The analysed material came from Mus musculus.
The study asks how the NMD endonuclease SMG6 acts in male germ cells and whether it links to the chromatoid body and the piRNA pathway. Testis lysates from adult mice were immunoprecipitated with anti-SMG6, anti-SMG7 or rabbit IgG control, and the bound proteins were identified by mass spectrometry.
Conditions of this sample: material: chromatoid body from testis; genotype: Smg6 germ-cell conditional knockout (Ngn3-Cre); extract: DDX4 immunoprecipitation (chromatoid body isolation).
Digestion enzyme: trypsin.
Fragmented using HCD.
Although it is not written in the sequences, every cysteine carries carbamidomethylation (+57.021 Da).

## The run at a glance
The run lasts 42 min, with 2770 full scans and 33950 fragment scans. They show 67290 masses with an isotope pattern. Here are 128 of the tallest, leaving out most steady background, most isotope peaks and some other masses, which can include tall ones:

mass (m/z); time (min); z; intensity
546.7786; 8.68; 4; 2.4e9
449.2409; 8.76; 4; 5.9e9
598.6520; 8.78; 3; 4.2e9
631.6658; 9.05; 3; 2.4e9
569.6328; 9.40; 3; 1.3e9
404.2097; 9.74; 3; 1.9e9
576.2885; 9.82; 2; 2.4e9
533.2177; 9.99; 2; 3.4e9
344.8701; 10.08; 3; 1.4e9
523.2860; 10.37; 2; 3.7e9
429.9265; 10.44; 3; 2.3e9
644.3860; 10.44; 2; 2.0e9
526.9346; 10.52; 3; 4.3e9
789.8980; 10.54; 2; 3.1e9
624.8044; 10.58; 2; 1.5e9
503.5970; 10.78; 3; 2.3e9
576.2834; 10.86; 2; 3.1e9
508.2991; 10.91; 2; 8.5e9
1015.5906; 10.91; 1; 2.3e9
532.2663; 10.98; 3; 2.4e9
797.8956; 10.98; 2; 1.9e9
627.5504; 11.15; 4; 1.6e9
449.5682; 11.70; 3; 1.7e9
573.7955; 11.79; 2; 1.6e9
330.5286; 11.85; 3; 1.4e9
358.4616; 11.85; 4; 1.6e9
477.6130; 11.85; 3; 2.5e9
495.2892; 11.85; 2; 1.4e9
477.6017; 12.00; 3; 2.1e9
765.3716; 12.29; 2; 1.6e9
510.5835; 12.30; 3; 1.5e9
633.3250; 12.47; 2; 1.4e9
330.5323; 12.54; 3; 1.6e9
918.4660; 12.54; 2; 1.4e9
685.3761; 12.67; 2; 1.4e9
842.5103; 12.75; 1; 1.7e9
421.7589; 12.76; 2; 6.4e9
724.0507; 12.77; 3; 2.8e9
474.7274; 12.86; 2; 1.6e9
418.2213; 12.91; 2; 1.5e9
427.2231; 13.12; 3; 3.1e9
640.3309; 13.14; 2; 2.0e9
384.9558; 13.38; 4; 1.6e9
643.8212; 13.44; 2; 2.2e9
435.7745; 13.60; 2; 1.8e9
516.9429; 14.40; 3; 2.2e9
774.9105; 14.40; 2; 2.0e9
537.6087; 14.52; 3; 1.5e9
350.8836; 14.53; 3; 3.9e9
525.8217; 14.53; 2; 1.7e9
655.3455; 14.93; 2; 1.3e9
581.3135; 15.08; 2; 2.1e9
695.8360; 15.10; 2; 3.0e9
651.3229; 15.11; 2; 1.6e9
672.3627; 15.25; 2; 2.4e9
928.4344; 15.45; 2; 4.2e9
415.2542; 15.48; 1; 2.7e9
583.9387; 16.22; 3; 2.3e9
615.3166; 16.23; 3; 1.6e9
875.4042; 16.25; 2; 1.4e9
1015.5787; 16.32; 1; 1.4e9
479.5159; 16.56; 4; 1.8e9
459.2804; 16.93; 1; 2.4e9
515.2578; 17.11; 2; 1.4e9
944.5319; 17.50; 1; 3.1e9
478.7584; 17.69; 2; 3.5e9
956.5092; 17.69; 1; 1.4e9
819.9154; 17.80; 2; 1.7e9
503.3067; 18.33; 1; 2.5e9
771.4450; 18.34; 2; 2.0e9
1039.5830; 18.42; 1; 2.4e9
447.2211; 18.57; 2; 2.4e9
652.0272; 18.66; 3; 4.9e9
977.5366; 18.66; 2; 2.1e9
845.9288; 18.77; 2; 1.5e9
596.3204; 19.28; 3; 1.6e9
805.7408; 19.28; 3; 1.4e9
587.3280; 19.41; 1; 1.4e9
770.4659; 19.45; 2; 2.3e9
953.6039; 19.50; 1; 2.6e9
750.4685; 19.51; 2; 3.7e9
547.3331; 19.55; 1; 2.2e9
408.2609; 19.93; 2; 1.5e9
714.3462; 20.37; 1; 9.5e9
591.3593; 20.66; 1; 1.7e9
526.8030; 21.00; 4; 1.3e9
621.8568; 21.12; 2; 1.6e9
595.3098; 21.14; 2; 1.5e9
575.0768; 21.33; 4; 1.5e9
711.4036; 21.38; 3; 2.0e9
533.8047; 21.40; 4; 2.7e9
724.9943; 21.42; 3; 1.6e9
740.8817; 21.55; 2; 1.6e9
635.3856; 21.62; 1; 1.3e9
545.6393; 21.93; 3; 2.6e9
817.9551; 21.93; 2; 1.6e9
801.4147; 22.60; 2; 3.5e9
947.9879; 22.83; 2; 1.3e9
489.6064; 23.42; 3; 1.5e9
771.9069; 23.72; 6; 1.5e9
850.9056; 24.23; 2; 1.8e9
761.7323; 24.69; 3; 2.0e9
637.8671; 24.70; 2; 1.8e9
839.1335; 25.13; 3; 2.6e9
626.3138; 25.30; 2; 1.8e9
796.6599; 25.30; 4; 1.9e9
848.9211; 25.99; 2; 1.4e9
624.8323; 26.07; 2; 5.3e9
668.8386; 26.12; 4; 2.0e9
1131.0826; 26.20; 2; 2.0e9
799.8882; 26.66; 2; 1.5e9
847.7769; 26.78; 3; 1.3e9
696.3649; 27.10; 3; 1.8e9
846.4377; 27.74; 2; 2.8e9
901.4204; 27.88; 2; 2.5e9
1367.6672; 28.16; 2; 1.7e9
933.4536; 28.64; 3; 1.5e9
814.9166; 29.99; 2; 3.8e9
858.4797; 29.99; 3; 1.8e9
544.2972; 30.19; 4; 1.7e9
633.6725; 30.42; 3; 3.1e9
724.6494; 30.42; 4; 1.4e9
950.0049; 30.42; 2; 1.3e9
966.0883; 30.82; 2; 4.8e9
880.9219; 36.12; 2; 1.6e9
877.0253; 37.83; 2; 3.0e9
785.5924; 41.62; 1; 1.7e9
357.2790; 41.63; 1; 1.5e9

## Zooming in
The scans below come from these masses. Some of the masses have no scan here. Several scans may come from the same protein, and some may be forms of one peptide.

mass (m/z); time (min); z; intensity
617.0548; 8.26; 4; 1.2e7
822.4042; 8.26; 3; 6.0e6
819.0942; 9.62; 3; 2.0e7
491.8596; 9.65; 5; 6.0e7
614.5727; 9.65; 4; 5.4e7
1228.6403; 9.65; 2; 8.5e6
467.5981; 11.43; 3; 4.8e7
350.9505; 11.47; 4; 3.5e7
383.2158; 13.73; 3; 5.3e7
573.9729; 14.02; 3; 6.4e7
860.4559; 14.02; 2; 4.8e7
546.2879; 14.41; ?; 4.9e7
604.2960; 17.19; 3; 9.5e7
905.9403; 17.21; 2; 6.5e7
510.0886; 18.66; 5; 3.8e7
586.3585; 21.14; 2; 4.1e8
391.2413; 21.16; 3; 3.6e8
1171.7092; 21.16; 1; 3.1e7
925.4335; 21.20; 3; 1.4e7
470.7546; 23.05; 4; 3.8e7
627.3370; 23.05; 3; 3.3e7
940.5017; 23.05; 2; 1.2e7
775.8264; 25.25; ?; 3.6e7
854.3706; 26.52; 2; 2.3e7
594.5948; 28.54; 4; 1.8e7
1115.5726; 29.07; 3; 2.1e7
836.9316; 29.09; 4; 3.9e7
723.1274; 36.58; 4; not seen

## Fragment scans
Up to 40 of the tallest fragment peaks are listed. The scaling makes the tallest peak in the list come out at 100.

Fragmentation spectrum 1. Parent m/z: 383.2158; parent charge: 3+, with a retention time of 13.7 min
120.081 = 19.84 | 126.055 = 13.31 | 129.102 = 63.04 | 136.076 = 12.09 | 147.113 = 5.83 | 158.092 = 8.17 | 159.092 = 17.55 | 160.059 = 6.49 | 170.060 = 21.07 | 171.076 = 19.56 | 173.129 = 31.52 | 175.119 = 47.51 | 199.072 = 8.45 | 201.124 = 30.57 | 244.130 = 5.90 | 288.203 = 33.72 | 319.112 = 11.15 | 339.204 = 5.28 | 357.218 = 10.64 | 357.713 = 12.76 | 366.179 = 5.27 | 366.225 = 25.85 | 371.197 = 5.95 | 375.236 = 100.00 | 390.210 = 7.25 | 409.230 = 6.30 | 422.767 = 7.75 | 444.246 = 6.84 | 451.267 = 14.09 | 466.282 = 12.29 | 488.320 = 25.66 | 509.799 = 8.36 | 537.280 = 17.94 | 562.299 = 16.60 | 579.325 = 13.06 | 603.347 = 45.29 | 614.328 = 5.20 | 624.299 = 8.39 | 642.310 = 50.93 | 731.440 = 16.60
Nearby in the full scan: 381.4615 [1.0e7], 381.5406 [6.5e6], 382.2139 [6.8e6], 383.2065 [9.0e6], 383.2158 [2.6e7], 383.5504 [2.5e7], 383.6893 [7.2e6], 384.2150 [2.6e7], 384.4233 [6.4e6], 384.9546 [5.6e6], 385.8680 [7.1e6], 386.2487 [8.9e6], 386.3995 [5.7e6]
Likeliest peptide: ESSLKDLSIR
How sure: 99%
Alternative assignments: -
Source protein: Serine/threonine-protein kinase 33 (Stk33, Q924X7)
Identified fragments:
120.081 = 19.84 (n/a) | 126.055 = 13.31 (n/a) | 129.102 = 63.04 (n/a) | 136.076 = 12.09 (n/a) | 147.113 = 5.83 (n/a) | 158.092 = 8.17 (y1-NH3) | 159.092 = 17.55 (n/a) | 160.059 = 6.49 (n/a) | 170.060 = 21.07 (n/a) | 171.076 = 19.56 (n/a) | 173.129 = 31.52 (internal SL-CO) | 175.119 = 47.51 (y1) | 199.072 = 8.45 (b2-H2O) | 201.124 = 30.57 (internal SL) | 244.130 = 5.90 (internal KD) | 288.203 = 33.72 (y2) | 319.112 = 11.15 (n/a) | 339.204 = 5.28 (n/a) | 357.218 = 10.64 (n/a) | 357.713 = 12.76 (y6-NH3++) | 366.179 = 5.27 (n/a) | 366.225 = 25.85 (y6++) | 371.197 = 5.95 (n/a) | 375.236 = 100.00 (y3) | 390.210 = 7.25 (n/a) | 409.230 = 6.30 (n/a) | 422.767 = 7.75 (y7++) | 444.246 = 6.84 (internal SLKD) | 451.267 = 14.09 (n/a) | 466.282 = 12.29 (y8++) | 488.320 = 25.66 (y4) | 509.799 = 8.36 (y9++) | 537.280 = 17.94 (n/a) | 562.299 = 16.60 (n/a) | 579.325 = 13.06 (n/a) | 603.347 = 45.29 (y5) | 614.328 = 5.20 (n/a) | 624.299 = 8.39 (n/a) | 642.310 = 50.93 (b6-H2O) | 731.440 = 16.60 (y6)

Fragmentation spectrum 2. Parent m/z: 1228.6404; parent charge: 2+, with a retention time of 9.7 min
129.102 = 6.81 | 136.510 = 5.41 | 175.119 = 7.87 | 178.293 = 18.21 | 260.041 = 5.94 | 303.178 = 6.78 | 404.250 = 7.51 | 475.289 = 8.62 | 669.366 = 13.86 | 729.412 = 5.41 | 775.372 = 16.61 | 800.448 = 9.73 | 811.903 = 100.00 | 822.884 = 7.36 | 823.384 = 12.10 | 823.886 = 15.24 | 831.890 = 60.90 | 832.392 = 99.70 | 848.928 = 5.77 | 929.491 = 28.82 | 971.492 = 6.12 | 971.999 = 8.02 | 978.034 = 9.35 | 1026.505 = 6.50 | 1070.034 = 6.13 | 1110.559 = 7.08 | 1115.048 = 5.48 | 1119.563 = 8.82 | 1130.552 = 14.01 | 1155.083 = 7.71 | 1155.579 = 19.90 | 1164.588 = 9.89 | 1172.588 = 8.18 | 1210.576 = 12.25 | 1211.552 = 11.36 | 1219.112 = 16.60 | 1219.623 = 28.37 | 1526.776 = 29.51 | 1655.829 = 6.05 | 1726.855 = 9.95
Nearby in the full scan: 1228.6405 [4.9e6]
Likeliest peptide: LLSAESKAEPEKSSETVGHASVAK selected as M+1
How sure: 99%
Alternative assignments: -
Source protein: Serine/threonine-protein kinase 33 (Stk33, Q924X7)
Identified fragments:
129.102 = 6.81 (y1-H2O) | 136.510 = 5.41 (n/a) | 175.119 = 7.87 (n/a) | 178.293 = 18.21 (n/a) | 260.041 = 5.94 (n/a) | 303.178 = 6.78 (n/a) | 404.250 = 7.51 (y4) | 475.289 = 8.62 (y5) | 669.366 = 13.86 (y7) | 729.412 = 5.41 (b7) | 775.372 = 16.61 (n/a) | 800.448 = 9.73 (b8) | 811.903 = 100.00 (n/a) | 822.884 = 7.36 (n/a) | 823.384 = 12.10 (n/a) | 823.886 = 15.24 (n/a) | 831.890 = 60.90 (n/a) | 832.392 = 99.70 (n/a) | 848.928 = 5.77 (n/a) | 929.491 = 28.82 (b9) | 971.492 = 6.12 (y19++) | 971.999 = 8.02 (y19++ iso1) | 978.034 = 9.35 (n/a) | 1026.505 = 6.50 (b20++) | 1070.034 = 6.13 (b21++) | 1110.559 = 7.08 (b22-H2O++) | 1115.048 = 5.48 (y22++) | 1119.563 = 8.82 (b22++) | 1130.552 = 14.01 (n/a) | 1155.083 = 7.71 (b23++) | 1155.579 = 19.90 (b11) | 1164.588 = 9.89 (n/a) | 1172.588 = 8.18 (y12) | 1210.576 = 12.25 (n/a) | 1211.552 = 11.36 (n/a) | 1219.112 = 16.60 (n/a) | 1219.623 = 28.37 (precursor-NH3++) | 1526.776 = 29.51 (y15) | 1655.829 = 6.05 (y16) | 1726.855 = 9.95 (y17)

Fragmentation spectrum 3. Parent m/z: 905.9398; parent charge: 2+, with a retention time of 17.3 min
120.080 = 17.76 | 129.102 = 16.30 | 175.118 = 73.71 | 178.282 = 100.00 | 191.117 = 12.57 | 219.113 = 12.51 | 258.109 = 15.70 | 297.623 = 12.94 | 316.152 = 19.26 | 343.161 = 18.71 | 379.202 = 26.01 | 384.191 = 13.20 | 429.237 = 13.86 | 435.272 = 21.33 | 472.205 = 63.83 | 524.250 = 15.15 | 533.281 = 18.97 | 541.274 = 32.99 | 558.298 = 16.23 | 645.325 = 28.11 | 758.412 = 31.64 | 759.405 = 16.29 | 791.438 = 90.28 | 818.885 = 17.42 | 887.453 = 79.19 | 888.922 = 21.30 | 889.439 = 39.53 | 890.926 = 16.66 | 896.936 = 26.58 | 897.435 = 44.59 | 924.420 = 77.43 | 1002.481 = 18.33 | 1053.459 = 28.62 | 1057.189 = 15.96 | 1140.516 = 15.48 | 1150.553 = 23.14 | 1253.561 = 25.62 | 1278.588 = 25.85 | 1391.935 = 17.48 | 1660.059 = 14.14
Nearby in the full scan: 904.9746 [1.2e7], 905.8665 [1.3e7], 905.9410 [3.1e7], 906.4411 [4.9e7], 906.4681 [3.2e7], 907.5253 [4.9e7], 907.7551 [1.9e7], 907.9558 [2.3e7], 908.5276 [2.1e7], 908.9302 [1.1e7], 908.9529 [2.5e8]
Likeliest peptide: AFTGREFDELSPSAQR
How sure: 99%
Alternative assignments: -
Source protein: Sarcoplasmic/endoplasmic reticulum calcium ATPase 2 (Atp2a2, O55143)
Identified fragments:
120.080 = 17.76 (imm F) | 129.102 = 16.30 (n/a) | 175.118 = 73.71 (y1) | 178.282 = 100.00 (n/a) | 191.117 = 12.57 (a2) | 219.113 = 12.51 (b2) | 258.109 = 15.70 (n/a) | 297.623 = 12.94 (n/a) | 316.152 = 19.26 (n/a) | 343.161 = 18.71 (internal SPSA) | 379.202 = 26.01 (n/a) | 384.191 = 13.20 (n/a) | 429.237 = 13.86 (n/a) | 435.272 = 21.33 (n/a) | 472.205 = 63.83 (n/a) | 524.250 = 15.15 (n/a) | 533.281 = 18.97 (b5) | 541.274 = 32.99 (y5-NH3) | 558.298 = 16.23 (y5) | 645.325 = 28.11 (y6) | 758.412 = 31.64 (y7) | 759.405 = 16.29 (n/a) | 791.438 = 90.28 (n/a) | 818.885 = 17.42 (b15++) | 887.453 = 79.19 (y8) | 888.922 = 21.30 (n/a) | 889.439 = 39.53 (n/a) | 890.926 = 16.66 (n/a) | 896.936 = 26.58 (precursor-H2O++) | 897.435 = 44.59 (precursor-H2O++ iso1) | 924.420 = 77.43 (b8) | 1002.481 = 18.33 (y9) | 1053.459 = 28.62 (b9) | 1057.189 = 15.96 (n/a) | 1140.516 = 15.48 (n/a) | 1150.553 = 23.14 (n/a) | 1253.561 = 25.62 (b11) | 1278.588 = 25.85 (y11) | 1391.935 = 17.48 (n/a) | 1660.059 = 14.14 (n/a)

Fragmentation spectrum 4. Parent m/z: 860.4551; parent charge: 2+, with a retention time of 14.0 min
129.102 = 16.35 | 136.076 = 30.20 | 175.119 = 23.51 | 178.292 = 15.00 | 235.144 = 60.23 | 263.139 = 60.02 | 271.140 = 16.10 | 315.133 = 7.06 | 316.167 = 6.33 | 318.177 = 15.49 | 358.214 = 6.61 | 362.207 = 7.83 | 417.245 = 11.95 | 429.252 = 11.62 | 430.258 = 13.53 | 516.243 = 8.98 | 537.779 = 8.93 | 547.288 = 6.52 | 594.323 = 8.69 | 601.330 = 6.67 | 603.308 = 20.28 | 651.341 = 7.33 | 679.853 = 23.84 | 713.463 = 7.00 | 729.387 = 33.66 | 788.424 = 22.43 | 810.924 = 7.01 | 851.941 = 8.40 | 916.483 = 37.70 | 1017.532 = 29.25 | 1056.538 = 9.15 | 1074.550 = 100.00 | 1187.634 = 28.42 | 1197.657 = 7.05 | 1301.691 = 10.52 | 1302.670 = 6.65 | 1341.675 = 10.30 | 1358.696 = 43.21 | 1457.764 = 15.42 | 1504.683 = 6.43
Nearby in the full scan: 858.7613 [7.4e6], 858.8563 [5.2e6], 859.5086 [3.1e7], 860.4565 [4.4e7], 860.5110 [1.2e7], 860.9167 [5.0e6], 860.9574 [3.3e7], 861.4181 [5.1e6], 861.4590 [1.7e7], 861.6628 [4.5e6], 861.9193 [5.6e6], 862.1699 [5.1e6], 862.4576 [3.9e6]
Likeliest peptide: VYVGNLGTGAGKGELER
How sure: 99%
Alternative assignments: -
Source protein: Serine/arginine-rich splicing factor 7 (Srsf7, Q8BL97)
Identified fragments:
129.102 = 16.35 (n/a) | 136.076 = 30.20 (imm Y) | 175.119 = 23.51 (y1) | 178.292 = 15.00 (n/a) | 235.144 = 60.23 (a2) | 263.139 = 60.02 (b2) | 271.140 = 16.10 (internal VGN) | 315.133 = 7.06 (n/a) | 316.167 = 6.33 (n/a) | 318.177 = 15.49 (n/a) | 358.214 = 6.61 (n/a) | 362.207 = 7.83 (b3) | 417.245 = 11.95 (y3) | 429.252 = 11.62 (n/a) | 430.258 = 13.53 (n/a) | 516.243 = 8.98 (b5-NH3) | 537.779 = 8.93 (y11++) | 547.288 = 6.52 (n/a) | 594.323 = 8.69 (y12++) | 601.330 = 6.67 (n/a) | 603.308 = 20.28 (y5) | 651.341 = 7.33 (y13++) | 679.853 = 23.84 (y14++) | 713.463 = 7.00 (n/a) | 729.387 = 33.66 (y15++) | 788.424 = 22.43 (y7) | 810.924 = 7.01 (y16++) | 851.941 = 8.40 (precursor-NH3++) | 916.483 = 37.70 (y9) | 1017.532 = 29.25 (y10) | 1056.538 = 9.15 (y11-H2O) | 1074.550 = 100.00 (y11) | 1187.634 = 28.42 (y12) | 1197.657 = 7.05 (n/a) | 1301.691 = 10.52 (n/a) | 1302.670 = 6.65 (n/a) | 1341.675 = 10.30 (y14-NH3) | 1358.696 = 43.21 (y14) | 1457.764 = 15.42 (y15) | 1504.683 = 6.43 (n/a)

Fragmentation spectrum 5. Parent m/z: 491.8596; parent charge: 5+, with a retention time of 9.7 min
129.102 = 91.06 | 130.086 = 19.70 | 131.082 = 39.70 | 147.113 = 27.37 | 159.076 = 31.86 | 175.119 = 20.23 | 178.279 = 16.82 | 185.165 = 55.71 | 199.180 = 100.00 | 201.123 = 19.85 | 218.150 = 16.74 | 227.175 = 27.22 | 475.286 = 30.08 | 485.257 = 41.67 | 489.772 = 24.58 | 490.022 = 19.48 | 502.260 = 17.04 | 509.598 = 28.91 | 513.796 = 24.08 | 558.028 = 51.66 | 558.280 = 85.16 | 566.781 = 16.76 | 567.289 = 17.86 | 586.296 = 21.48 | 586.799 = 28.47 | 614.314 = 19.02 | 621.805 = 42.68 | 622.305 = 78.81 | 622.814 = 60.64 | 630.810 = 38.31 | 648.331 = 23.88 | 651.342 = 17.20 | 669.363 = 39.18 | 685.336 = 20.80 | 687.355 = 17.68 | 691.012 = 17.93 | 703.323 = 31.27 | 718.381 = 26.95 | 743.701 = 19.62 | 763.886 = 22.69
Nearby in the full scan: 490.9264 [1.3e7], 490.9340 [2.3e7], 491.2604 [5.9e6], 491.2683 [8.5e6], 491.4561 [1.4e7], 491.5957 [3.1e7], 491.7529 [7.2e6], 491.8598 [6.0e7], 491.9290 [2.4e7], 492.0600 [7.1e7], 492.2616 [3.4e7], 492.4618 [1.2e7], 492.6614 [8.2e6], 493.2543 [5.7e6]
Likeliest peptide: LLSAESKAEPEKSSETVGHASVAK
How sure: 90%
Alternative assignments: -
Source protein: Serine/threonine-protein kinase 33 (Stk33, Q924X7)
Identified fragments:
129.102 = 91.06 (y1-H2O) | 130.086 = 19.70 (y1-NH3) | 131.082 = 39.70 (n/a) | 147.113 = 27.37 (y1) | 159.076 = 31.86 (n/a) | 175.119 = 20.23 (n/a) | 178.279 = 16.82 (n/a) | 185.165 = 55.71 (n/a) | 199.180 = 100.00 (a2) | 201.123 = 19.85 (y2-NH3) | 218.150 = 16.74 (y2) | 227.175 = 27.22 (b2) | 475.286 = 30.08 (y5) | 485.257 = 41.67 (n/a) | 489.772 = 24.58 (n/a) | 490.022 = 19.48 (n/a) | 502.260 = 17.04 (n/a) | 509.598 = 28.91 (y15+++) | 513.796 = 24.08 (n/a) | 558.028 = 51.66 (n/a) | 558.280 = 85.16 (n/a) | 566.781 = 16.76 (n/a) | 567.289 = 17.86 (n/a) | 586.296 = 21.48 (n/a) | 586.799 = 28.47 (y12++) | 614.314 = 19.02 (n/a) | 621.805 = 42.68 (n/a) | 622.305 = 78.81 (n/a) | 622.814 = 60.64 (n/a) | 630.810 = 38.31 (n/a) | 648.331 = 23.88 (n/a) | 651.342 = 17.20 (n/a) | 669.363 = 39.18 (y7) | 685.336 = 20.80 (n/a) | 687.355 = 17.68 (n/a) | 691.012 = 17.93 (y20+++) | 703.323 = 31.27 (n/a) | 718.381 = 26.95 (n/a) | 743.701 = 19.62 (y22+++) | 763.886 = 22.69 (y15++)

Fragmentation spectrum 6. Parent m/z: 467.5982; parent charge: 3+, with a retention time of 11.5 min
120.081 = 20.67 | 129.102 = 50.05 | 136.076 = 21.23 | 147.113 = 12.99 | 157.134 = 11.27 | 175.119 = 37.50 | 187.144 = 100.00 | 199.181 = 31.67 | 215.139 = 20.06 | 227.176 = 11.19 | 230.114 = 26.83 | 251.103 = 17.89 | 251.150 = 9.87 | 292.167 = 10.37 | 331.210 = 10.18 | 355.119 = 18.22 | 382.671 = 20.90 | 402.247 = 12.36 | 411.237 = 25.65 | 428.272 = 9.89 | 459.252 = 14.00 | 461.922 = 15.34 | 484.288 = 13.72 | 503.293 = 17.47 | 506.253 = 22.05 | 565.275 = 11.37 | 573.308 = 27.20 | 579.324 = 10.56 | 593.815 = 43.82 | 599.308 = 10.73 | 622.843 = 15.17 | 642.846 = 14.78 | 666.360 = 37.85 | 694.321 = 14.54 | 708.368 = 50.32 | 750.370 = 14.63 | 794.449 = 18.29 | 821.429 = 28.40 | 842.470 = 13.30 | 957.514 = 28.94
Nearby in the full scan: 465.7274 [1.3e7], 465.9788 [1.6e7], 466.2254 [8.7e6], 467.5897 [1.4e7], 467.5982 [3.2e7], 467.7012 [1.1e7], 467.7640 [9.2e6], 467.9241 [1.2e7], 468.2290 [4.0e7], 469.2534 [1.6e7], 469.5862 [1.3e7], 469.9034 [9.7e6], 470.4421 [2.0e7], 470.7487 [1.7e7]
Likeliest peptide: VRVELSTGMPRR
How sure: 90%
Alternative assignments: -
Source protein: Serine/arginine-rich splicing factor 7 (Srsf7, Q8BL97)
Identified fragments:
120.081 = 20.67 (b2-NH3++) | 129.102 = 50.05 (n/a) | 136.076 = 21.23 (n/a) | 147.113 = 12.99 (n/a) | 157.134 = 11.27 (n/a) | 175.119 = 37.50 (y1) | 187.144 = 100.00 (n/a) | 199.181 = 31.67 (n/a) | 215.139 = 20.06 (n/a) | 227.176 = 11.19 (n/a) | 230.114 = 26.83 (n/a) | 251.103 = 17.89 (n/a) | 251.150 = 9.87 (n/a) | 292.167 = 10.37 (n/a) | 331.210 = 10.18 (n/a) | 355.119 = 18.22 (n/a) | 382.671 = 20.90 (n/a) | 402.247 = 12.36 (n/a) | 411.237 = 25.65 (n/a) | 428.272 = 9.89 (y3) | 459.252 = 14.00 (y8++) | 461.922 = 15.34 (precursor-NH3+++) | 484.288 = 13.72 (b4) | 503.293 = 17.47 (n/a) | 506.253 = 22.05 (n/a) | 565.275 = 11.37 (n/a) | 573.308 = 27.20 (y10++) | 579.324 = 10.56 (n/a) | 593.815 = 43.82 (n/a) | 599.308 = 10.73 (y5-NH3) | 622.843 = 15.17 (n/a) | 642.846 = 14.78 (y11-NH3++) | 666.360 = 37.85 (n/a) | 694.321 = 14.54 (n/a) | 708.368 = 50.32 (n/a) | 750.370 = 14.63 (n/a) | 794.449 = 18.29 (n/a) | 821.429 = 28.40 (n/a) | 842.470 = 13.30 (b8) | 957.514 = 28.94 (n/a)

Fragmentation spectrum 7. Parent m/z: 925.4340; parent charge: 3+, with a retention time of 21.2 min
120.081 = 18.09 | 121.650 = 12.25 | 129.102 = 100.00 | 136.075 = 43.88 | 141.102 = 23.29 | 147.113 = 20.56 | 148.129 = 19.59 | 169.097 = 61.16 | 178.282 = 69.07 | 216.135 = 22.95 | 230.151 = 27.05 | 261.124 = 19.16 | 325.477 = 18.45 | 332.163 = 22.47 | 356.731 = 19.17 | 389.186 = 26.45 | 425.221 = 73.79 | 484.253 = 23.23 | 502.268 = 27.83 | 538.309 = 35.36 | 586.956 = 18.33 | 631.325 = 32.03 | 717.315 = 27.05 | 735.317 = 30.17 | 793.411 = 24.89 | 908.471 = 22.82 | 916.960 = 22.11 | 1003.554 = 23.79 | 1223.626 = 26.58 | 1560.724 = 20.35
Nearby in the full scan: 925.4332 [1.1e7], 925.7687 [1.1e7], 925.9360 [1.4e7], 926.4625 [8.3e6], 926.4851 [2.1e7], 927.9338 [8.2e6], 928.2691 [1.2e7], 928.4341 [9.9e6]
Likeliest peptide: no confident match

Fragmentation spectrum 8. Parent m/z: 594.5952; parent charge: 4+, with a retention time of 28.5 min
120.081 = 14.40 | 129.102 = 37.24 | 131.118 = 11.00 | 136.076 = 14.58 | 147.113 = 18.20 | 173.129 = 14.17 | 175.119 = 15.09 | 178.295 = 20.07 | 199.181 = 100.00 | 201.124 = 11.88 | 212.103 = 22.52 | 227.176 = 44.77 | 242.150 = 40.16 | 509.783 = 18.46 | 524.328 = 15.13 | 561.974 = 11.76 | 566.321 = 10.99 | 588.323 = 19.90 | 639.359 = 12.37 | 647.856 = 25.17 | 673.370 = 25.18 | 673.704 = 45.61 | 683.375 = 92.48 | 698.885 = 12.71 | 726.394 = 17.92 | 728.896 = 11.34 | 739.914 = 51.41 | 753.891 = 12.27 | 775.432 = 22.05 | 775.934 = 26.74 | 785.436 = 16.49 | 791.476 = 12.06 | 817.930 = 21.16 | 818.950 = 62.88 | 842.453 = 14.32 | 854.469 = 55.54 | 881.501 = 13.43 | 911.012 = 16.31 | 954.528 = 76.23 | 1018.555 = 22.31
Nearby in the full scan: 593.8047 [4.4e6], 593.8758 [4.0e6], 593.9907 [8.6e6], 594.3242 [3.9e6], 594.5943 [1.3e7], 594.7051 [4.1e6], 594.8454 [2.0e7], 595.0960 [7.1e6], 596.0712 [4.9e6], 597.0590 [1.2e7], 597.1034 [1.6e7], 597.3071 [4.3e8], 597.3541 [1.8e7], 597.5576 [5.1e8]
Likeliest peptide: LIIQSLASAIAYLHNKDIVHR
How sure: 99%
Alternative assignments: -
Source protein: Serine/threonine-protein kinase 33 (Stk33, Q924X7)
Identified fragments:
120.081 = 14.40 (n/a) | 129.102 = 37.24 (n/a) | 131.118 = 11.00 (n/a) | 136.076 = 14.58 (imm Y) | 147.113 = 18.20 (n/a) | 173.129 = 14.17 (internal SL-CO) | 175.119 = 15.09 (y1) | 178.295 = 20.07 (n/a) | 199.181 = 100.00 (a2) | 201.124 = 11.88 (internal SL) | 212.103 = 22.52 (n/a) | 227.176 = 44.77 (b2) | 242.150 = 40.16 (internal IQ) | 509.783 = 18.46 (y8++) | 524.328 = 15.13 (y4) | 561.974 = 11.76 (n/a) | 566.321 = 10.99 (y9++) | 588.323 = 19.90 (n/a) | 639.359 = 12.37 (y5) | 647.856 = 25.17 (y10++) | 673.370 = 25.18 (n/a) | 673.704 = 45.61 (n/a) | 683.375 = 92.48 (y11++) | 698.885 = 12.71 (n/a) | 726.394 = 17.92 (n/a) | 728.896 = 11.34 (n/a) | 739.914 = 51.41 (y12++) | 753.891 = 12.27 (n/a) | 775.432 = 22.05 (y13++) | 775.934 = 26.74 (y13++ iso1) | 785.436 = 16.49 (n/a) | 791.476 = 12.06 (n/a) | 817.930 = 21.16 (n/a) | 818.950 = 62.88 (y14++) | 842.453 = 14.32 (n/a) | 854.469 = 55.54 (y15++) | 881.501 = 13.43 (y7) | 911.012 = 16.31 (y16++) | 954.528 = 76.23 (y17++) | 1018.555 = 22.31 (y8)

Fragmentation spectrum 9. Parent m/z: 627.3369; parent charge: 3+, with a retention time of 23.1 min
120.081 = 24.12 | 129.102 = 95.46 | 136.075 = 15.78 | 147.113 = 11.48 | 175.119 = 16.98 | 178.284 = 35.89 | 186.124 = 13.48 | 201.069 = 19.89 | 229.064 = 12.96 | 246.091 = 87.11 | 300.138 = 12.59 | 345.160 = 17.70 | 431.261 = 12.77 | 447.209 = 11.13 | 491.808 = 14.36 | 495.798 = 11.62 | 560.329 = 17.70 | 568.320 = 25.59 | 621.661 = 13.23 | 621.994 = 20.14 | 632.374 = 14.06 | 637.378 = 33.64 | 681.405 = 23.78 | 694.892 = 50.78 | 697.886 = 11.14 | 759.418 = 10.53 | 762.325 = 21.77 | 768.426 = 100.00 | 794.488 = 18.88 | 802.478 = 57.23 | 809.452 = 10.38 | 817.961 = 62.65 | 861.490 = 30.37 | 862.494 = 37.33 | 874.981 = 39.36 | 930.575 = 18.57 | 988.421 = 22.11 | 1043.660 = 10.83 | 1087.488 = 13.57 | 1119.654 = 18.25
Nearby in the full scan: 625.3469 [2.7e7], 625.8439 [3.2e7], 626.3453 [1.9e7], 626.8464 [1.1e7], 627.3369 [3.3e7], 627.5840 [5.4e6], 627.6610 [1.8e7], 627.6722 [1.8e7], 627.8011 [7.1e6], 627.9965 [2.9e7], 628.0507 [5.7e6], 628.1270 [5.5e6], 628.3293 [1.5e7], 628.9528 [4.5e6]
Likeliest peptide: MNVFDTELKGLSKIER
How sure: 99%
Alternative assignments: -
Source protein: Sarcoplasmic/endoplasmic reticulum calcium ATPase 2 (Atp2a2, O55143)
Identified fragments:
120.081 = 24.12 (imm F) | 129.102 = 95.46 (n/a) | 136.075 = 15.78 (n/a) | 147.113 = 11.48 (n/a) | 175.119 = 16.98 (y1) | 178.284 = 35.89 (n/a) | 186.124 = 13.48 (internal KG) | 201.069 = 19.89 (n/a) | 229.064 = 12.96 (b2-NH3) | 246.091 = 87.11 (b2) | 300.138 = 12.59 (n/a) | 345.160 = 17.70 (b3) | 431.261 = 12.77 (n/a) | 447.209 = 11.13 (n/a) | 491.808 = 14.36 (n/a) | 495.798 = 11.62 (n/a) | 560.329 = 17.70 (n/a) | 568.320 = 25.59 (n/a) | 621.661 = 13.23 (precursor-NH3+++) | 621.994 = 20.14 (precursor-NH3+++ iso1) | 632.374 = 14.06 (y5) | 637.378 = 33.64 (y11++) | 681.405 = 23.78 (n/a) | 694.892 = 50.78 (y12++) | 697.886 = 11.14 (n/a) | 759.418 = 10.53 (y13-H2O++) | 762.325 = 21.77 (n/a) | 768.426 = 100.00 (y13++) | 794.488 = 18.88 (n/a) | 802.478 = 57.23 (y7) | 809.452 = 10.38 (y14-NH3++) | 817.961 = 62.65 (y14++) | 861.490 = 30.37 (n/a) | 862.494 = 37.33 (n/a) | 874.981 = 39.36 (y15++) | 930.575 = 18.57 (y8) | 988.421 = 22.11 (n/a) | 1043.660 = 10.83 (y9) | 1087.488 = 13.57 (n/a) | 1119.654 = 18.25 (n/a)
Likely also present: KWDTCAPEVILHAVGGK, charge 3, m/z 627.66; its peaks: y1 (147.113) | y5 (431.261) | y6 (568.320) | y7 (681.405) | b6 (762.325) | y8 (794.488) | b8 (988.421) | b9 (1087.488) | y11 (1119.654)

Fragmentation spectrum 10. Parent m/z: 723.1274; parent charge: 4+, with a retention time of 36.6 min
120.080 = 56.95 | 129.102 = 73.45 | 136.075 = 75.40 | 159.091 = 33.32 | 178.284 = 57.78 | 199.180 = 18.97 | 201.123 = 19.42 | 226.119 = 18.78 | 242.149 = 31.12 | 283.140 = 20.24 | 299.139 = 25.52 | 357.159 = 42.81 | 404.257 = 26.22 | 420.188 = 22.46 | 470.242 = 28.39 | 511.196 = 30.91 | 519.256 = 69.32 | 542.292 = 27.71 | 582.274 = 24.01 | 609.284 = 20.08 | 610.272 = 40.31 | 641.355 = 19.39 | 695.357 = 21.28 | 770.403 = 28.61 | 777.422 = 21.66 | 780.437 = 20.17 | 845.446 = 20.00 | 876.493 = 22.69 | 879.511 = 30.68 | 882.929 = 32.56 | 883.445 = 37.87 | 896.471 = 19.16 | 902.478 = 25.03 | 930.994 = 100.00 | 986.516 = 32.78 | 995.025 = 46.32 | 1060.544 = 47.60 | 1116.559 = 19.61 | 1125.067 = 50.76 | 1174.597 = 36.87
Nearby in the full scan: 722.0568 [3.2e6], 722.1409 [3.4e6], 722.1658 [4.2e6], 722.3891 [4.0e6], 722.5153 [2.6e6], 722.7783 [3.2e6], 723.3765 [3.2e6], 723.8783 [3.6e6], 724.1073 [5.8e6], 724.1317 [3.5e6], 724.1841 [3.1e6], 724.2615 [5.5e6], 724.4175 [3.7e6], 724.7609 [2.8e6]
Likeliest peptide: IQGGSVVEMQGDEMTRIIWELIKEK
How sure: 90%
Alternative assignments: -
Source protein: Isocitrate dehydrogenase [NADP] cytoplasmic (Idh1, O88844)
Identified fragments:
120.080 = 56.95 (n/a) | 129.102 = 73.45 (y1-H2O) | 136.075 = 75.40 (n/a) | 159.091 = 33.32 (imm W) | 178.284 = 57.78 (n/a) | 199.180 = 18.97 (n/a) | 201.123 = 19.42 (n/a) | 226.119 = 18.78 (n/a) | 242.149 = 31.12 (b2) | 283.140 = 20.24 (n/a) | 299.139 = 25.52 (n/a) | 357.159 = 42.81 (n/a) | 404.257 = 26.22 (n/a) | 420.188 = 22.46 (n/a) | 470.242 = 28.39 (n/a) | 511.196 = 30.91 (n/a) | 519.256 = 69.32 (n/a) | 542.292 = 27.71 (b6) | 582.274 = 24.01 (n/a) | 609.284 = 20.08 (n/a) | 610.272 = 40.31 (n/a) | 641.355 = 19.39 (b7) | 695.357 = 21.28 (n/a) | 770.403 = 28.61 (b8) | 777.422 = 21.66 (n/a) | 780.437 = 20.17 (n/a) | 845.446 = 20.00 (n/a) | 876.493 = 22.69 (n/a) | 879.511 = 30.68 (n/a) | 882.929 = 32.56 (n/a) | 883.445 = 37.87 (y23+++) | 896.471 = 19.16 (n/a) | 902.478 = 25.03 (y14++) | 930.994 = 100.00 (y15++) | 986.516 = 32.78 (y16-NH3++) | 995.025 = 46.32 (y16++) | 1060.544 = 47.60 (y17++) | 1116.559 = 19.61 (y18-NH3++) | 1125.067 = 50.76 (y18++) | 1174.597 = 36.87 (y19++)

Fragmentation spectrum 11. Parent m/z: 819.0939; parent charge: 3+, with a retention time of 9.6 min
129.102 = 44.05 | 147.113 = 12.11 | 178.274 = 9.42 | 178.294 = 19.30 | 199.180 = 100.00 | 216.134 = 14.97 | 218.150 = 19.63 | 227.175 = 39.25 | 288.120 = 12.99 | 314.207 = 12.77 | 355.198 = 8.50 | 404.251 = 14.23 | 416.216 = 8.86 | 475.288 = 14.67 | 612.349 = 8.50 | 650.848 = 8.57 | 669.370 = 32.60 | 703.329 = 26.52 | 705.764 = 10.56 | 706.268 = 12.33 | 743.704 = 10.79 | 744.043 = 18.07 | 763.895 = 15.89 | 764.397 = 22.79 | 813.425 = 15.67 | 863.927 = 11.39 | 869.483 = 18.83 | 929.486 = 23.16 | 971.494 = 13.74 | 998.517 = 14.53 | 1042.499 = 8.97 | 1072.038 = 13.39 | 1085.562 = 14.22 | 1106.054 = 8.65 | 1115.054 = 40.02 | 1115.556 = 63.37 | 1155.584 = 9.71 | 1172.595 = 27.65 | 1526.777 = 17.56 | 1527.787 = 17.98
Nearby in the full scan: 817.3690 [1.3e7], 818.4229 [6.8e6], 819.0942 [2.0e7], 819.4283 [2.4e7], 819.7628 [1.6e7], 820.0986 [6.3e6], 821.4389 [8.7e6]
Same neutral mass as scan 5, at another charge and at about the same time. The peaks in common include that scan's b2, y1, y2, y5, y7, y15++ and y22+++.
Likeliest peptide: LLSAESKAEPEKSSETVGHASVAK
How sure: 99%
Alternative assignments: -
Source protein: Serine/threonine-protein kinase 33 (Stk33, Q924X7)
Identified fragments:
129.102 = 44.05 (y1-H2O) | 147.113 = 12.11 (y1) | 178.274 = 9.42 (n/a) | 178.294 = 19.30 (n/a) | 199.180 = 100.00 (a2) | 216.134 = 14.97 (internal SK) | 218.150 = 19.63 (y2) | 227.175 = 39.25 (b2) | 288.120 = 12.99 (internal SAE) | 314.207 = 12.77 (b3) | 355.198 = 8.50 (internal PEK) | 404.251 = 14.23 (y4) | 416.216 = 8.86 (internal AESK) | 475.288 = 14.67 (y5) | 612.349 = 8.50 (y6) | 650.848 = 8.57 (y13++) | 669.370 = 32.60 (y7) | 703.329 = 26.52 (n/a) | 705.764 = 10.56 (n/a) | 706.268 = 12.33 (n/a) | 743.704 = 10.79 (y22+++) | 744.043 = 18.07 (y22+++ iso1) | 763.895 = 15.89 (y15++) | 764.397 = 22.79 (y15++ iso1) | 813.425 = 15.67 (precursor-NH3+++) | 863.927 = 11.39 (y17++) | 869.483 = 18.83 (y9) | 929.486 = 23.16 (b9) | 971.494 = 13.74 (y19++) | 998.517 = 14.53 (y10) | 1042.499 = 8.97 (n/a) | 1072.038 = 13.39 (n/a) | 1085.562 = 14.22 (y11) | 1106.054 = 8.65 (y22-H2O++) | 1115.054 = 40.02 (y22++) | 1115.556 = 63.37 (y22++ iso1) | 1155.584 = 9.71 (b11) | 1172.595 = 27.65 (y12) | 1526.777 = 17.56 (y15) | 1527.787 = 17.98 (y15 iso1)

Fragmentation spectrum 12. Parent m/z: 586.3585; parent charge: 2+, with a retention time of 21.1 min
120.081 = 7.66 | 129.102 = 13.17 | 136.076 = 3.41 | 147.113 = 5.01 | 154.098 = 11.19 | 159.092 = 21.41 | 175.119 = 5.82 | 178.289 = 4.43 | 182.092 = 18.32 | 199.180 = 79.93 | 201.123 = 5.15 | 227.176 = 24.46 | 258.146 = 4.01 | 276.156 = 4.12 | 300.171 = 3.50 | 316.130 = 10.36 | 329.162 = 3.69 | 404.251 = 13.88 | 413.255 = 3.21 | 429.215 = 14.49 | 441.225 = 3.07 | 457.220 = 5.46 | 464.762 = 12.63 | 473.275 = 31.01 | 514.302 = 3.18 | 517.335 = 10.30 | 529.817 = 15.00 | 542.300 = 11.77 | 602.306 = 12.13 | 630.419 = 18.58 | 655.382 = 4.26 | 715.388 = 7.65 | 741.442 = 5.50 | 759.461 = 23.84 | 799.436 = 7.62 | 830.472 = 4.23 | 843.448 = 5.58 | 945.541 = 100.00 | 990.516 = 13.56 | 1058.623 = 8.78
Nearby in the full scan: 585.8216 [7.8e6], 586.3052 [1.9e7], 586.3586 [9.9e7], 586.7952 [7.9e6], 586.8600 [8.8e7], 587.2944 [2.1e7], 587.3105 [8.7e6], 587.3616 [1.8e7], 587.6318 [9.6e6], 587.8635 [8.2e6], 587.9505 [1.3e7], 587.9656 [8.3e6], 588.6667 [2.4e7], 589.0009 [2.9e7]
Likeliest peptide: IIWELIKEK
How sure: 99%
Alternative assignments: -
Source protein: Isocitrate dehydrogenase [NADP] cytoplasmic (Idh1, O88844)
Identified fragments:
120.081 = 7.66 (n/a) | 129.102 = 13.17 (y1-H2O) | 136.076 = 3.41 (n/a) | 147.113 = 5.01 (y1) | 154.098 = 11.19 (n/a) | 159.092 = 21.41 (imm W) | 175.119 = 5.82 (n/a) | 178.289 = 4.43 (n/a) | 182.092 = 18.32 (n/a) | 199.180 = 79.93 (a2) | 201.123 = 5.15 (n/a) | 227.176 = 24.46 (b2) | 258.146 = 4.01 (y2-H2O) | 276.156 = 4.12 (y2) | 300.171 = 3.50 (internal IW) | 316.130 = 10.36 (internal WE) | 329.162 = 3.69 (n/a) | 404.251 = 13.88 (y3) | 413.255 = 3.21 (b3) | 429.215 = 14.49 (internal IWE) | 441.225 = 3.07 (n/a) | 457.220 = 5.46 (n/a) | 464.762 = 12.63 (y7-NH3++) | 473.275 = 31.01 (y7++) | 514.302 = 3.18 (a4) | 517.335 = 10.30 (y4) | 529.817 = 15.00 (y8++) | 542.300 = 11.77 (b4) | 602.306 = 12.13 (n/a) | 630.419 = 18.58 (y5) | 655.382 = 4.26 (b5) | 715.388 = 7.65 (n/a) | 741.442 = 5.50 (n/a) | 759.461 = 23.84 (y6) | 799.436 = 7.62 (n/a) | 830.472 = 4.23 (n/a) | 843.448 = 5.58 (n/a) | 945.541 = 100.00 (y7) | 990.516 = 13.56 (n/a) | 1058.623 = 8.78 (y8)

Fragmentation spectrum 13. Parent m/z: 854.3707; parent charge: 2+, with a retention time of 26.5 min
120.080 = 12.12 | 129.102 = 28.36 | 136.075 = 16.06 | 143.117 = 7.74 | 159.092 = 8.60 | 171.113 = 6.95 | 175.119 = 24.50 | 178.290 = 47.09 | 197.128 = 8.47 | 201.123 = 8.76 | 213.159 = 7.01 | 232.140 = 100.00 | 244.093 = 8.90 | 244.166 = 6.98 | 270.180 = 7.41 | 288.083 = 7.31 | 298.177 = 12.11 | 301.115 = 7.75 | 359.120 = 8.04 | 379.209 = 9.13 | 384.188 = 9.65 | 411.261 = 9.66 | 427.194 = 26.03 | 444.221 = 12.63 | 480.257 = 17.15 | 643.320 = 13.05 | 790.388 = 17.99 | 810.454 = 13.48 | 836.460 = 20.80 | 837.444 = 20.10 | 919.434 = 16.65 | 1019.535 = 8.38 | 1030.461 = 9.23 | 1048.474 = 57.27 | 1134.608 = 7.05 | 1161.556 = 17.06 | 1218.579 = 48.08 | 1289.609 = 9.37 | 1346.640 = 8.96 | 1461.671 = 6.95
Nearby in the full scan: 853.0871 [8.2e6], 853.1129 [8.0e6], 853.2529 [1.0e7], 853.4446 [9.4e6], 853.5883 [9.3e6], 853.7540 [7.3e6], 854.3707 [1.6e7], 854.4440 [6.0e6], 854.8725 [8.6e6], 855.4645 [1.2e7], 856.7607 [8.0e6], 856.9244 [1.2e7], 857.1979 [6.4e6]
Likeliest peptide: MDDGAGIEEFYTFGR
How sure: 99%
Alternative assignments: -
Source protein: Serine/threonine-protein kinase 33 (Stk33, Q924X7)
Identified fragments:
120.080 = 12.12 (imm F) | 129.102 = 28.36 (n/a) | 136.075 = 16.06 (imm Y) | 143.117 = 7.74 (internal GI-CO) | 159.092 = 8.60 (n/a) | 171.113 = 6.95 (internal GI) | 175.119 = 24.50 (y1) | 178.290 = 47.09 (n/a) | 197.128 = 8.47 (n/a) | 201.123 = 8.76 (n/a) | 213.159 = 7.01 (n/a) | 232.140 = 100.00 (y2) | 244.093 = 8.90 (internal DGA) | 244.166 = 6.98 (n/a) | 270.180 = 7.41 (n/a) | 288.083 = 7.31 (internal DDG) | 298.177 = 12.11 (n/a) | 301.115 = 7.75 (internal DGAG) | 359.120 = 8.04 (internal DDGA) | 379.209 = 9.13 (y3) | 384.188 = 9.65 (n/a) | 411.261 = 9.66 (n/a) | 427.194 = 26.03 (n/a) | 444.221 = 12.63 (n/a) | 480.257 = 17.15 (y4) | 643.320 = 13.05 (y5) | 790.388 = 17.99 (y6) | 810.454 = 13.48 (n/a) | 836.460 = 20.80 (n/a) | 837.444 = 20.10 (n/a) | 919.434 = 16.65 (y7) | 1019.535 = 8.38 (n/a) | 1030.461 = 9.23 (y8-H2O) | 1048.474 = 57.27 (y8) | 1134.608 = 7.05 (n/a) | 1161.556 = 17.06 (y9) | 1218.579 = 48.08 (y10) | 1289.609 = 9.37 (y11) | 1346.640 = 8.96 (y12) | 1461.671 = 6.95 (y13)

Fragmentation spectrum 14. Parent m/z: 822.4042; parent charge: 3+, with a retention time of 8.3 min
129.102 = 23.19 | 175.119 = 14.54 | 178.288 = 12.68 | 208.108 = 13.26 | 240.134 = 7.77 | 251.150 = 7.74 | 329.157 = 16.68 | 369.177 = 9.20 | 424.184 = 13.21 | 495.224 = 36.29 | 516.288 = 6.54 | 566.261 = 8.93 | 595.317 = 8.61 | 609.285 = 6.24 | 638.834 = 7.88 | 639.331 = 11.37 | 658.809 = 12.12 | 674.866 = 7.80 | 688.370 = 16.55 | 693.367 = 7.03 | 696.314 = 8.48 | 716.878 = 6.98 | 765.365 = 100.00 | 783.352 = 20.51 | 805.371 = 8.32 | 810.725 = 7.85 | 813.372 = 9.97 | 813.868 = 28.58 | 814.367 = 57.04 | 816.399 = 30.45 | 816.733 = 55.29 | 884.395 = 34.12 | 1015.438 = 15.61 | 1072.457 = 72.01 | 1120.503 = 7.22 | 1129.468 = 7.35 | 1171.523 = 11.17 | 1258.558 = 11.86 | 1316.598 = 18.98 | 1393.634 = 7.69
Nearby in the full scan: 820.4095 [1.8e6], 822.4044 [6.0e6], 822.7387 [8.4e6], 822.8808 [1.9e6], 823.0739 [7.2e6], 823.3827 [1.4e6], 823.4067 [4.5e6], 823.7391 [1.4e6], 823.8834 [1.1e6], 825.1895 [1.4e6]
Likeliest peptide: QPTNAAKKPAAESVGMTSSNSSSSK
How sure: 90%
Alternative assignments: -
Source protein: Serine/threonine-protein kinase 33 (Stk33, Q924X7)
Identified fragments:
129.102 = 23.19 (y1-H2O) | 175.119 = 14.54 (n/a) | 178.288 = 12.68 (n/a) | 208.108 = 13.26 (b2-H2O) | 240.134 = 7.77 (internal PAA) | 251.150 = 7.74 (n/a) | 329.157 = 16.68 (n/a) | 369.177 = 9.20 (internal PAAE) | 424.184 = 13.21 (b4-NH3) | 495.224 = 36.29 (b5-NH3) | 516.288 = 6.54 (n/a) | 566.261 = 8.93 (b6-NH3) | 595.317 = 8.61 (b12-H2O++) | 609.285 = 6.24 (y6) | 638.834 = 7.88 (b13-H2O++) | 639.331 = 11.37 (b13-NH3++) | 658.809 = 12.12 (n/a) | 674.866 = 7.80 (n/a) | 688.370 = 16.55 (b14-H2O++) | 693.367 = 7.03 (b7-H2O) | 696.314 = 8.48 (y7) | 716.878 = 6.98 (b15-H2O++) | 765.365 = 100.00 (n/a) | 783.352 = 20.51 (y8) | 805.371 = 8.32 (n/a) | 810.725 = 7.85 (n/a) | 813.372 = 9.97 (n/a) | 813.868 = 28.58 (y17++) | 814.367 = 57.04 (n/a) | 816.399 = 30.45 (precursor-H2O+++) | 816.733 = 55.29 (precursor-NH3+++) | 884.395 = 34.12 (y9) | 1015.438 = 15.61 (y10) | 1072.457 = 72.01 (y11) | 1120.503 = 7.22 (n/a) | 1129.468 = 7.35 (n/a) | 1171.523 = 11.17 (y12) | 1258.558 = 11.86 (y13) | 1316.598 = 18.98 (n/a) | 1393.634 = 7.69 (n/a)

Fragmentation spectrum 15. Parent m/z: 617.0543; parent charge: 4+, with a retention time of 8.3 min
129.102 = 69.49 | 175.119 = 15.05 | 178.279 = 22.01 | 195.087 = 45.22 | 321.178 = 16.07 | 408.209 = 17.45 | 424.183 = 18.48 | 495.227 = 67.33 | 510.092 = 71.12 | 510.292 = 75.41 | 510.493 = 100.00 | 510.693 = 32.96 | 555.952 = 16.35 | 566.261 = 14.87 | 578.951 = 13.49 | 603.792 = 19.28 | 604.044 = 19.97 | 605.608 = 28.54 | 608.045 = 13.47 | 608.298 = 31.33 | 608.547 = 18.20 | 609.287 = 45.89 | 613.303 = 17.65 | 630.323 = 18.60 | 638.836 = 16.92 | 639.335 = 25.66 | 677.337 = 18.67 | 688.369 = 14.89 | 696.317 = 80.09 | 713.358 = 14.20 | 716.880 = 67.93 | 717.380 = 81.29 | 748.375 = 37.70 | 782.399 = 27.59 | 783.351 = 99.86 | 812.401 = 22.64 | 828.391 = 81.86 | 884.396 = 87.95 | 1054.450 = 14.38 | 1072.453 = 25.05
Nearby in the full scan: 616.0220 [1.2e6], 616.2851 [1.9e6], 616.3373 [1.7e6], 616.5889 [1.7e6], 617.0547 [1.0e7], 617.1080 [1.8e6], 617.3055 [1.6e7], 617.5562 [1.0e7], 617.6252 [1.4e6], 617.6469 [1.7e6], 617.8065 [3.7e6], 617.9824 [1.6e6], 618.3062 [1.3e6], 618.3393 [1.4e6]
Same neutral mass as scan 14, in a different charge state and at about the same time. Recurring here: scan 14's y6, y7, y8, y9 and y11.
Likeliest peptide: QPTNAAKKPAAESVGMTSSNSSSSK
How sure: 90%
Alternative assignments: -
Source protein: Serine/threonine-protein kinase 33 (Stk33, Q924X7)
Identified fragments:
129.102 = 69.49 (y1-H2O) | 175.119 = 15.05 (n/a) | 178.279 = 22.01 (n/a) | 195.087 = 45.22 (n/a) | 321.178 = 16.07 (y3) | 408.209 = 17.45 (y4) | 424.183 = 18.48 (b4-NH3) | 495.227 = 67.33 (n/a) | 510.092 = 71.12 (n/a) | 510.292 = 75.41 (n/a) | 510.493 = 100.00 (n/a) | 510.693 = 32.96 (n/a) | 555.952 = 16.35 (n/a) | 566.261 = 14.87 (b6-NH3) | 578.951 = 13.49 (n/a) | 603.792 = 19.28 (n/a) | 604.044 = 19.97 (n/a) | 605.608 = 28.54 (n/a) | 608.045 = 13.47 (n/a) | 608.298 = 31.33 (n/a) | 608.547 = 18.20 (n/a) | 609.287 = 45.89 (y6) | 613.303 = 17.65 (n/a) | 630.323 = 18.60 (n/a) | 638.836 = 16.92 (b13-H2O++) | 639.335 = 25.66 (b13-NH3++) | 677.337 = 18.67 (n/a) | 688.369 = 14.89 (b14-H2O++) | 696.317 = 80.09 (y7) | 713.358 = 14.20 (n/a) | 716.880 = 67.93 (b15-H2O++) | 717.380 = 81.29 (b15-NH3++) | 748.375 = 37.70 (n/a) | 782.399 = 27.59 (b16-H2O++) | 783.351 = 99.86 (y8) | 812.401 = 22.64 (n/a) | 828.391 = 81.86 (n/a) | 884.396 = 87.95 (y9) | 1054.450 = 14.38 (y11-H2O) | 1072.453 = 25.05 (y11)

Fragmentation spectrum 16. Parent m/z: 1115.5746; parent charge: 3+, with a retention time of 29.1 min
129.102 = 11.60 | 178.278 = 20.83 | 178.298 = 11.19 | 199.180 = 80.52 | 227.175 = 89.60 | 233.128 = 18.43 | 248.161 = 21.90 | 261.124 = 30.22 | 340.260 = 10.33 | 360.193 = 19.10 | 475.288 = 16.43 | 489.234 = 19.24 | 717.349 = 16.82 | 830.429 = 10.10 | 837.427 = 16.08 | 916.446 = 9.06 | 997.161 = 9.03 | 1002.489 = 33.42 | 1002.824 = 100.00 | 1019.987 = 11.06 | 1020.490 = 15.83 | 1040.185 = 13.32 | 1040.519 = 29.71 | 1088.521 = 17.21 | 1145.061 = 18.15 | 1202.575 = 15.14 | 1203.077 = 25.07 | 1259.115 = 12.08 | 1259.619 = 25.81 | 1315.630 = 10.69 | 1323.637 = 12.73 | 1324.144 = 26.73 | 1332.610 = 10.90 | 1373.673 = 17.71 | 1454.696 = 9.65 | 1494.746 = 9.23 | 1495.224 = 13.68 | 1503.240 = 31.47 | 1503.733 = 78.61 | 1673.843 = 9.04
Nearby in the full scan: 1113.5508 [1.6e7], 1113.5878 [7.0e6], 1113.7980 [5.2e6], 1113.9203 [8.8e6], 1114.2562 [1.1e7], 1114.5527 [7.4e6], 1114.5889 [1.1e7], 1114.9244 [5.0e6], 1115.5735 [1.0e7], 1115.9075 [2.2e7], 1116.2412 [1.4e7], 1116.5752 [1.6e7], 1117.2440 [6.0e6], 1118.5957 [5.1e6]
Likeliest peptide: LILPYVELDLHSYDLGIENRDATNDQVTK
How sure: 90%
Alternative assignments: -
Source protein: Isocitrate dehydrogenase [NADP] cytoplasmic (Idh1, O88844)
Identified fragments:
129.102 = 11.60 (y1-H2O) | 178.278 = 20.83 (n/a) | 178.298 = 11.19 (n/a) | 199.180 = 80.52 (a2) | 227.175 = 89.60 (b2) | 233.128 = 18.43 (internal PY-CO) | 248.161 = 21.90 (y2) | 261.124 = 30.22 (internal PY) | 340.260 = 10.33 (b3) | 360.193 = 19.10 (internal PYV) | 475.288 = 16.43 (y4) | 489.234 = 19.24 (internal PYVE) | 717.349 = 16.82 (internal PYVELD) | 830.429 = 10.10 (n/a) | 837.427 = 16.08 (y15++) | 916.446 = 9.06 (n/a) | 997.161 = 9.03 (n/a) | 1002.489 = 33.42 (y26+++) | 1002.824 = 100.00 (y26+++ iso1) | 1019.987 = 11.06 (y18++) | 1020.490 = 15.83 (y18++ iso1) | 1040.185 = 13.32 (y27+++) | 1040.519 = 29.71 (y27+++ iso1) | 1088.521 = 17.21 (y19++) | 1145.061 = 18.15 (y20++) | 1202.575 = 15.14 (y21++) | 1203.077 = 25.07 (y21++ iso1) | 1259.115 = 12.08 (y22++) | 1259.619 = 25.81 (y22++ iso1) | 1315.630 = 10.69 (n/a) | 1323.637 = 12.73 (y23++) | 1324.144 = 26.73 (y23++ iso1) | 1332.610 = 10.90 (n/a) | 1373.673 = 17.71 (n/a) | 1454.696 = 9.65 (y25++) | 1494.746 = 9.23 (n/a) | 1495.224 = 13.68 (n/a) | 1503.240 = 31.47 (y26++) | 1503.733 = 78.61 (y13) | 1673.843 = 9.04 (y15)

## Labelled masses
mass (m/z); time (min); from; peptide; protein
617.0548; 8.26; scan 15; QPTNAAKKPAAESVGMTSSNSSSSK; Stk33
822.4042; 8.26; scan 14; QPTNAAKKPAAESVGMTSSNSSSSK; Stk33
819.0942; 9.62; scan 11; LLSAESKAEPEKSSETVGHASVAK; Stk33
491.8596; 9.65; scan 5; LLSAESKAEPEKSSETVGHASVAK; Stk33
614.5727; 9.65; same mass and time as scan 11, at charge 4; LLSAESKAEPEKSSETVGHASVAK; Stk33
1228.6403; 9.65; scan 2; LLSAESKAEPEKSSETVGHASVAK selected as M+1; Stk33
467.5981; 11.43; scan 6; VRVELSTGMPRR; Srsf7
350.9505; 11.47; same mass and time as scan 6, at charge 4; VRVELSTGMPRR; Srsf7
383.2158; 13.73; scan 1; ESSLKDLSIR; Stk33
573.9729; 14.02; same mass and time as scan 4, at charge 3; VYVGNLGTGAGKGELER; Srsf7
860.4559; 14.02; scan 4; VYVGNLGTGAGKGELER; Srsf7
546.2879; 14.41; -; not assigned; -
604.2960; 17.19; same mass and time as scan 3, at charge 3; AFTGREFDELSPSAQR; Atp2a2
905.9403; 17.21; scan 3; AFTGREFDELSPSAQR; Atp2a2
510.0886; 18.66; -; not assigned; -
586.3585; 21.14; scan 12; IIWELIKEK; Idh1
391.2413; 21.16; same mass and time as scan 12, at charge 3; IIWELIKEK; Idh1
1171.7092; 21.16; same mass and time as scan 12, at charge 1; IIWELIKEK; Idh1
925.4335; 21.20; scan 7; not assigned; -
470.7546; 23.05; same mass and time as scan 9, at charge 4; MNVFDTELKGLSKIER; Atp2a2
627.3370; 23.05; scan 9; MNVFDTELKGLSKIER; Atp2a2
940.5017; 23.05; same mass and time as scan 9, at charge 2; MNVFDTELKGLSKIER; Atp2a2
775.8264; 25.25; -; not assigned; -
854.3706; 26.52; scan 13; MDDGAGIEEFYTFGR; Stk33
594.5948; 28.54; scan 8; LIIQSLASAIAYLHNKDIVHR; Stk33
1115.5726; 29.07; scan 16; LILPYVELDLHSYDLGIENRDATNDQVTK; Idh1
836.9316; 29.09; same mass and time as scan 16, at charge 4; LILPYVELDLHSYDLGIENRDATNDQVTK; Idh1
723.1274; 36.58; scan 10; IQGGSVVEMQGDEMTRIIWELIKEK; Idh1

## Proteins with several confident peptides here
- Scans 1, 2, 5, 8, 11, 13, 14 and 15: 5 peptides of Serine/threonine-protein kinase 33 (Stk33, Q924X7). These scans cover residues 65-74, 101-115, 212-232 and 428-476 of its 491 residues.
- Scans 3 and 9: 2 peptides of Sarcoplasmic/endoplasmic reticulum calcium ATPase 2 (Atp2a2, O55143). These scans cover residues 452-467 and 651-666 of its 1044 residues.
- Scans 4 and 6: 2 peptides of Serine/arginine-rich splicing factor 7 (Srsf7, Q8BL97). These scans cover residues 42-58 and 106-117 of its 267 residues.
- Scans 10, 12 and 16: 3 peptides of Isocitrate dehydrogenase [NADP] cytoplasmic (Idh1, O88844). These scans cover residues 5-58 of its 414 residues.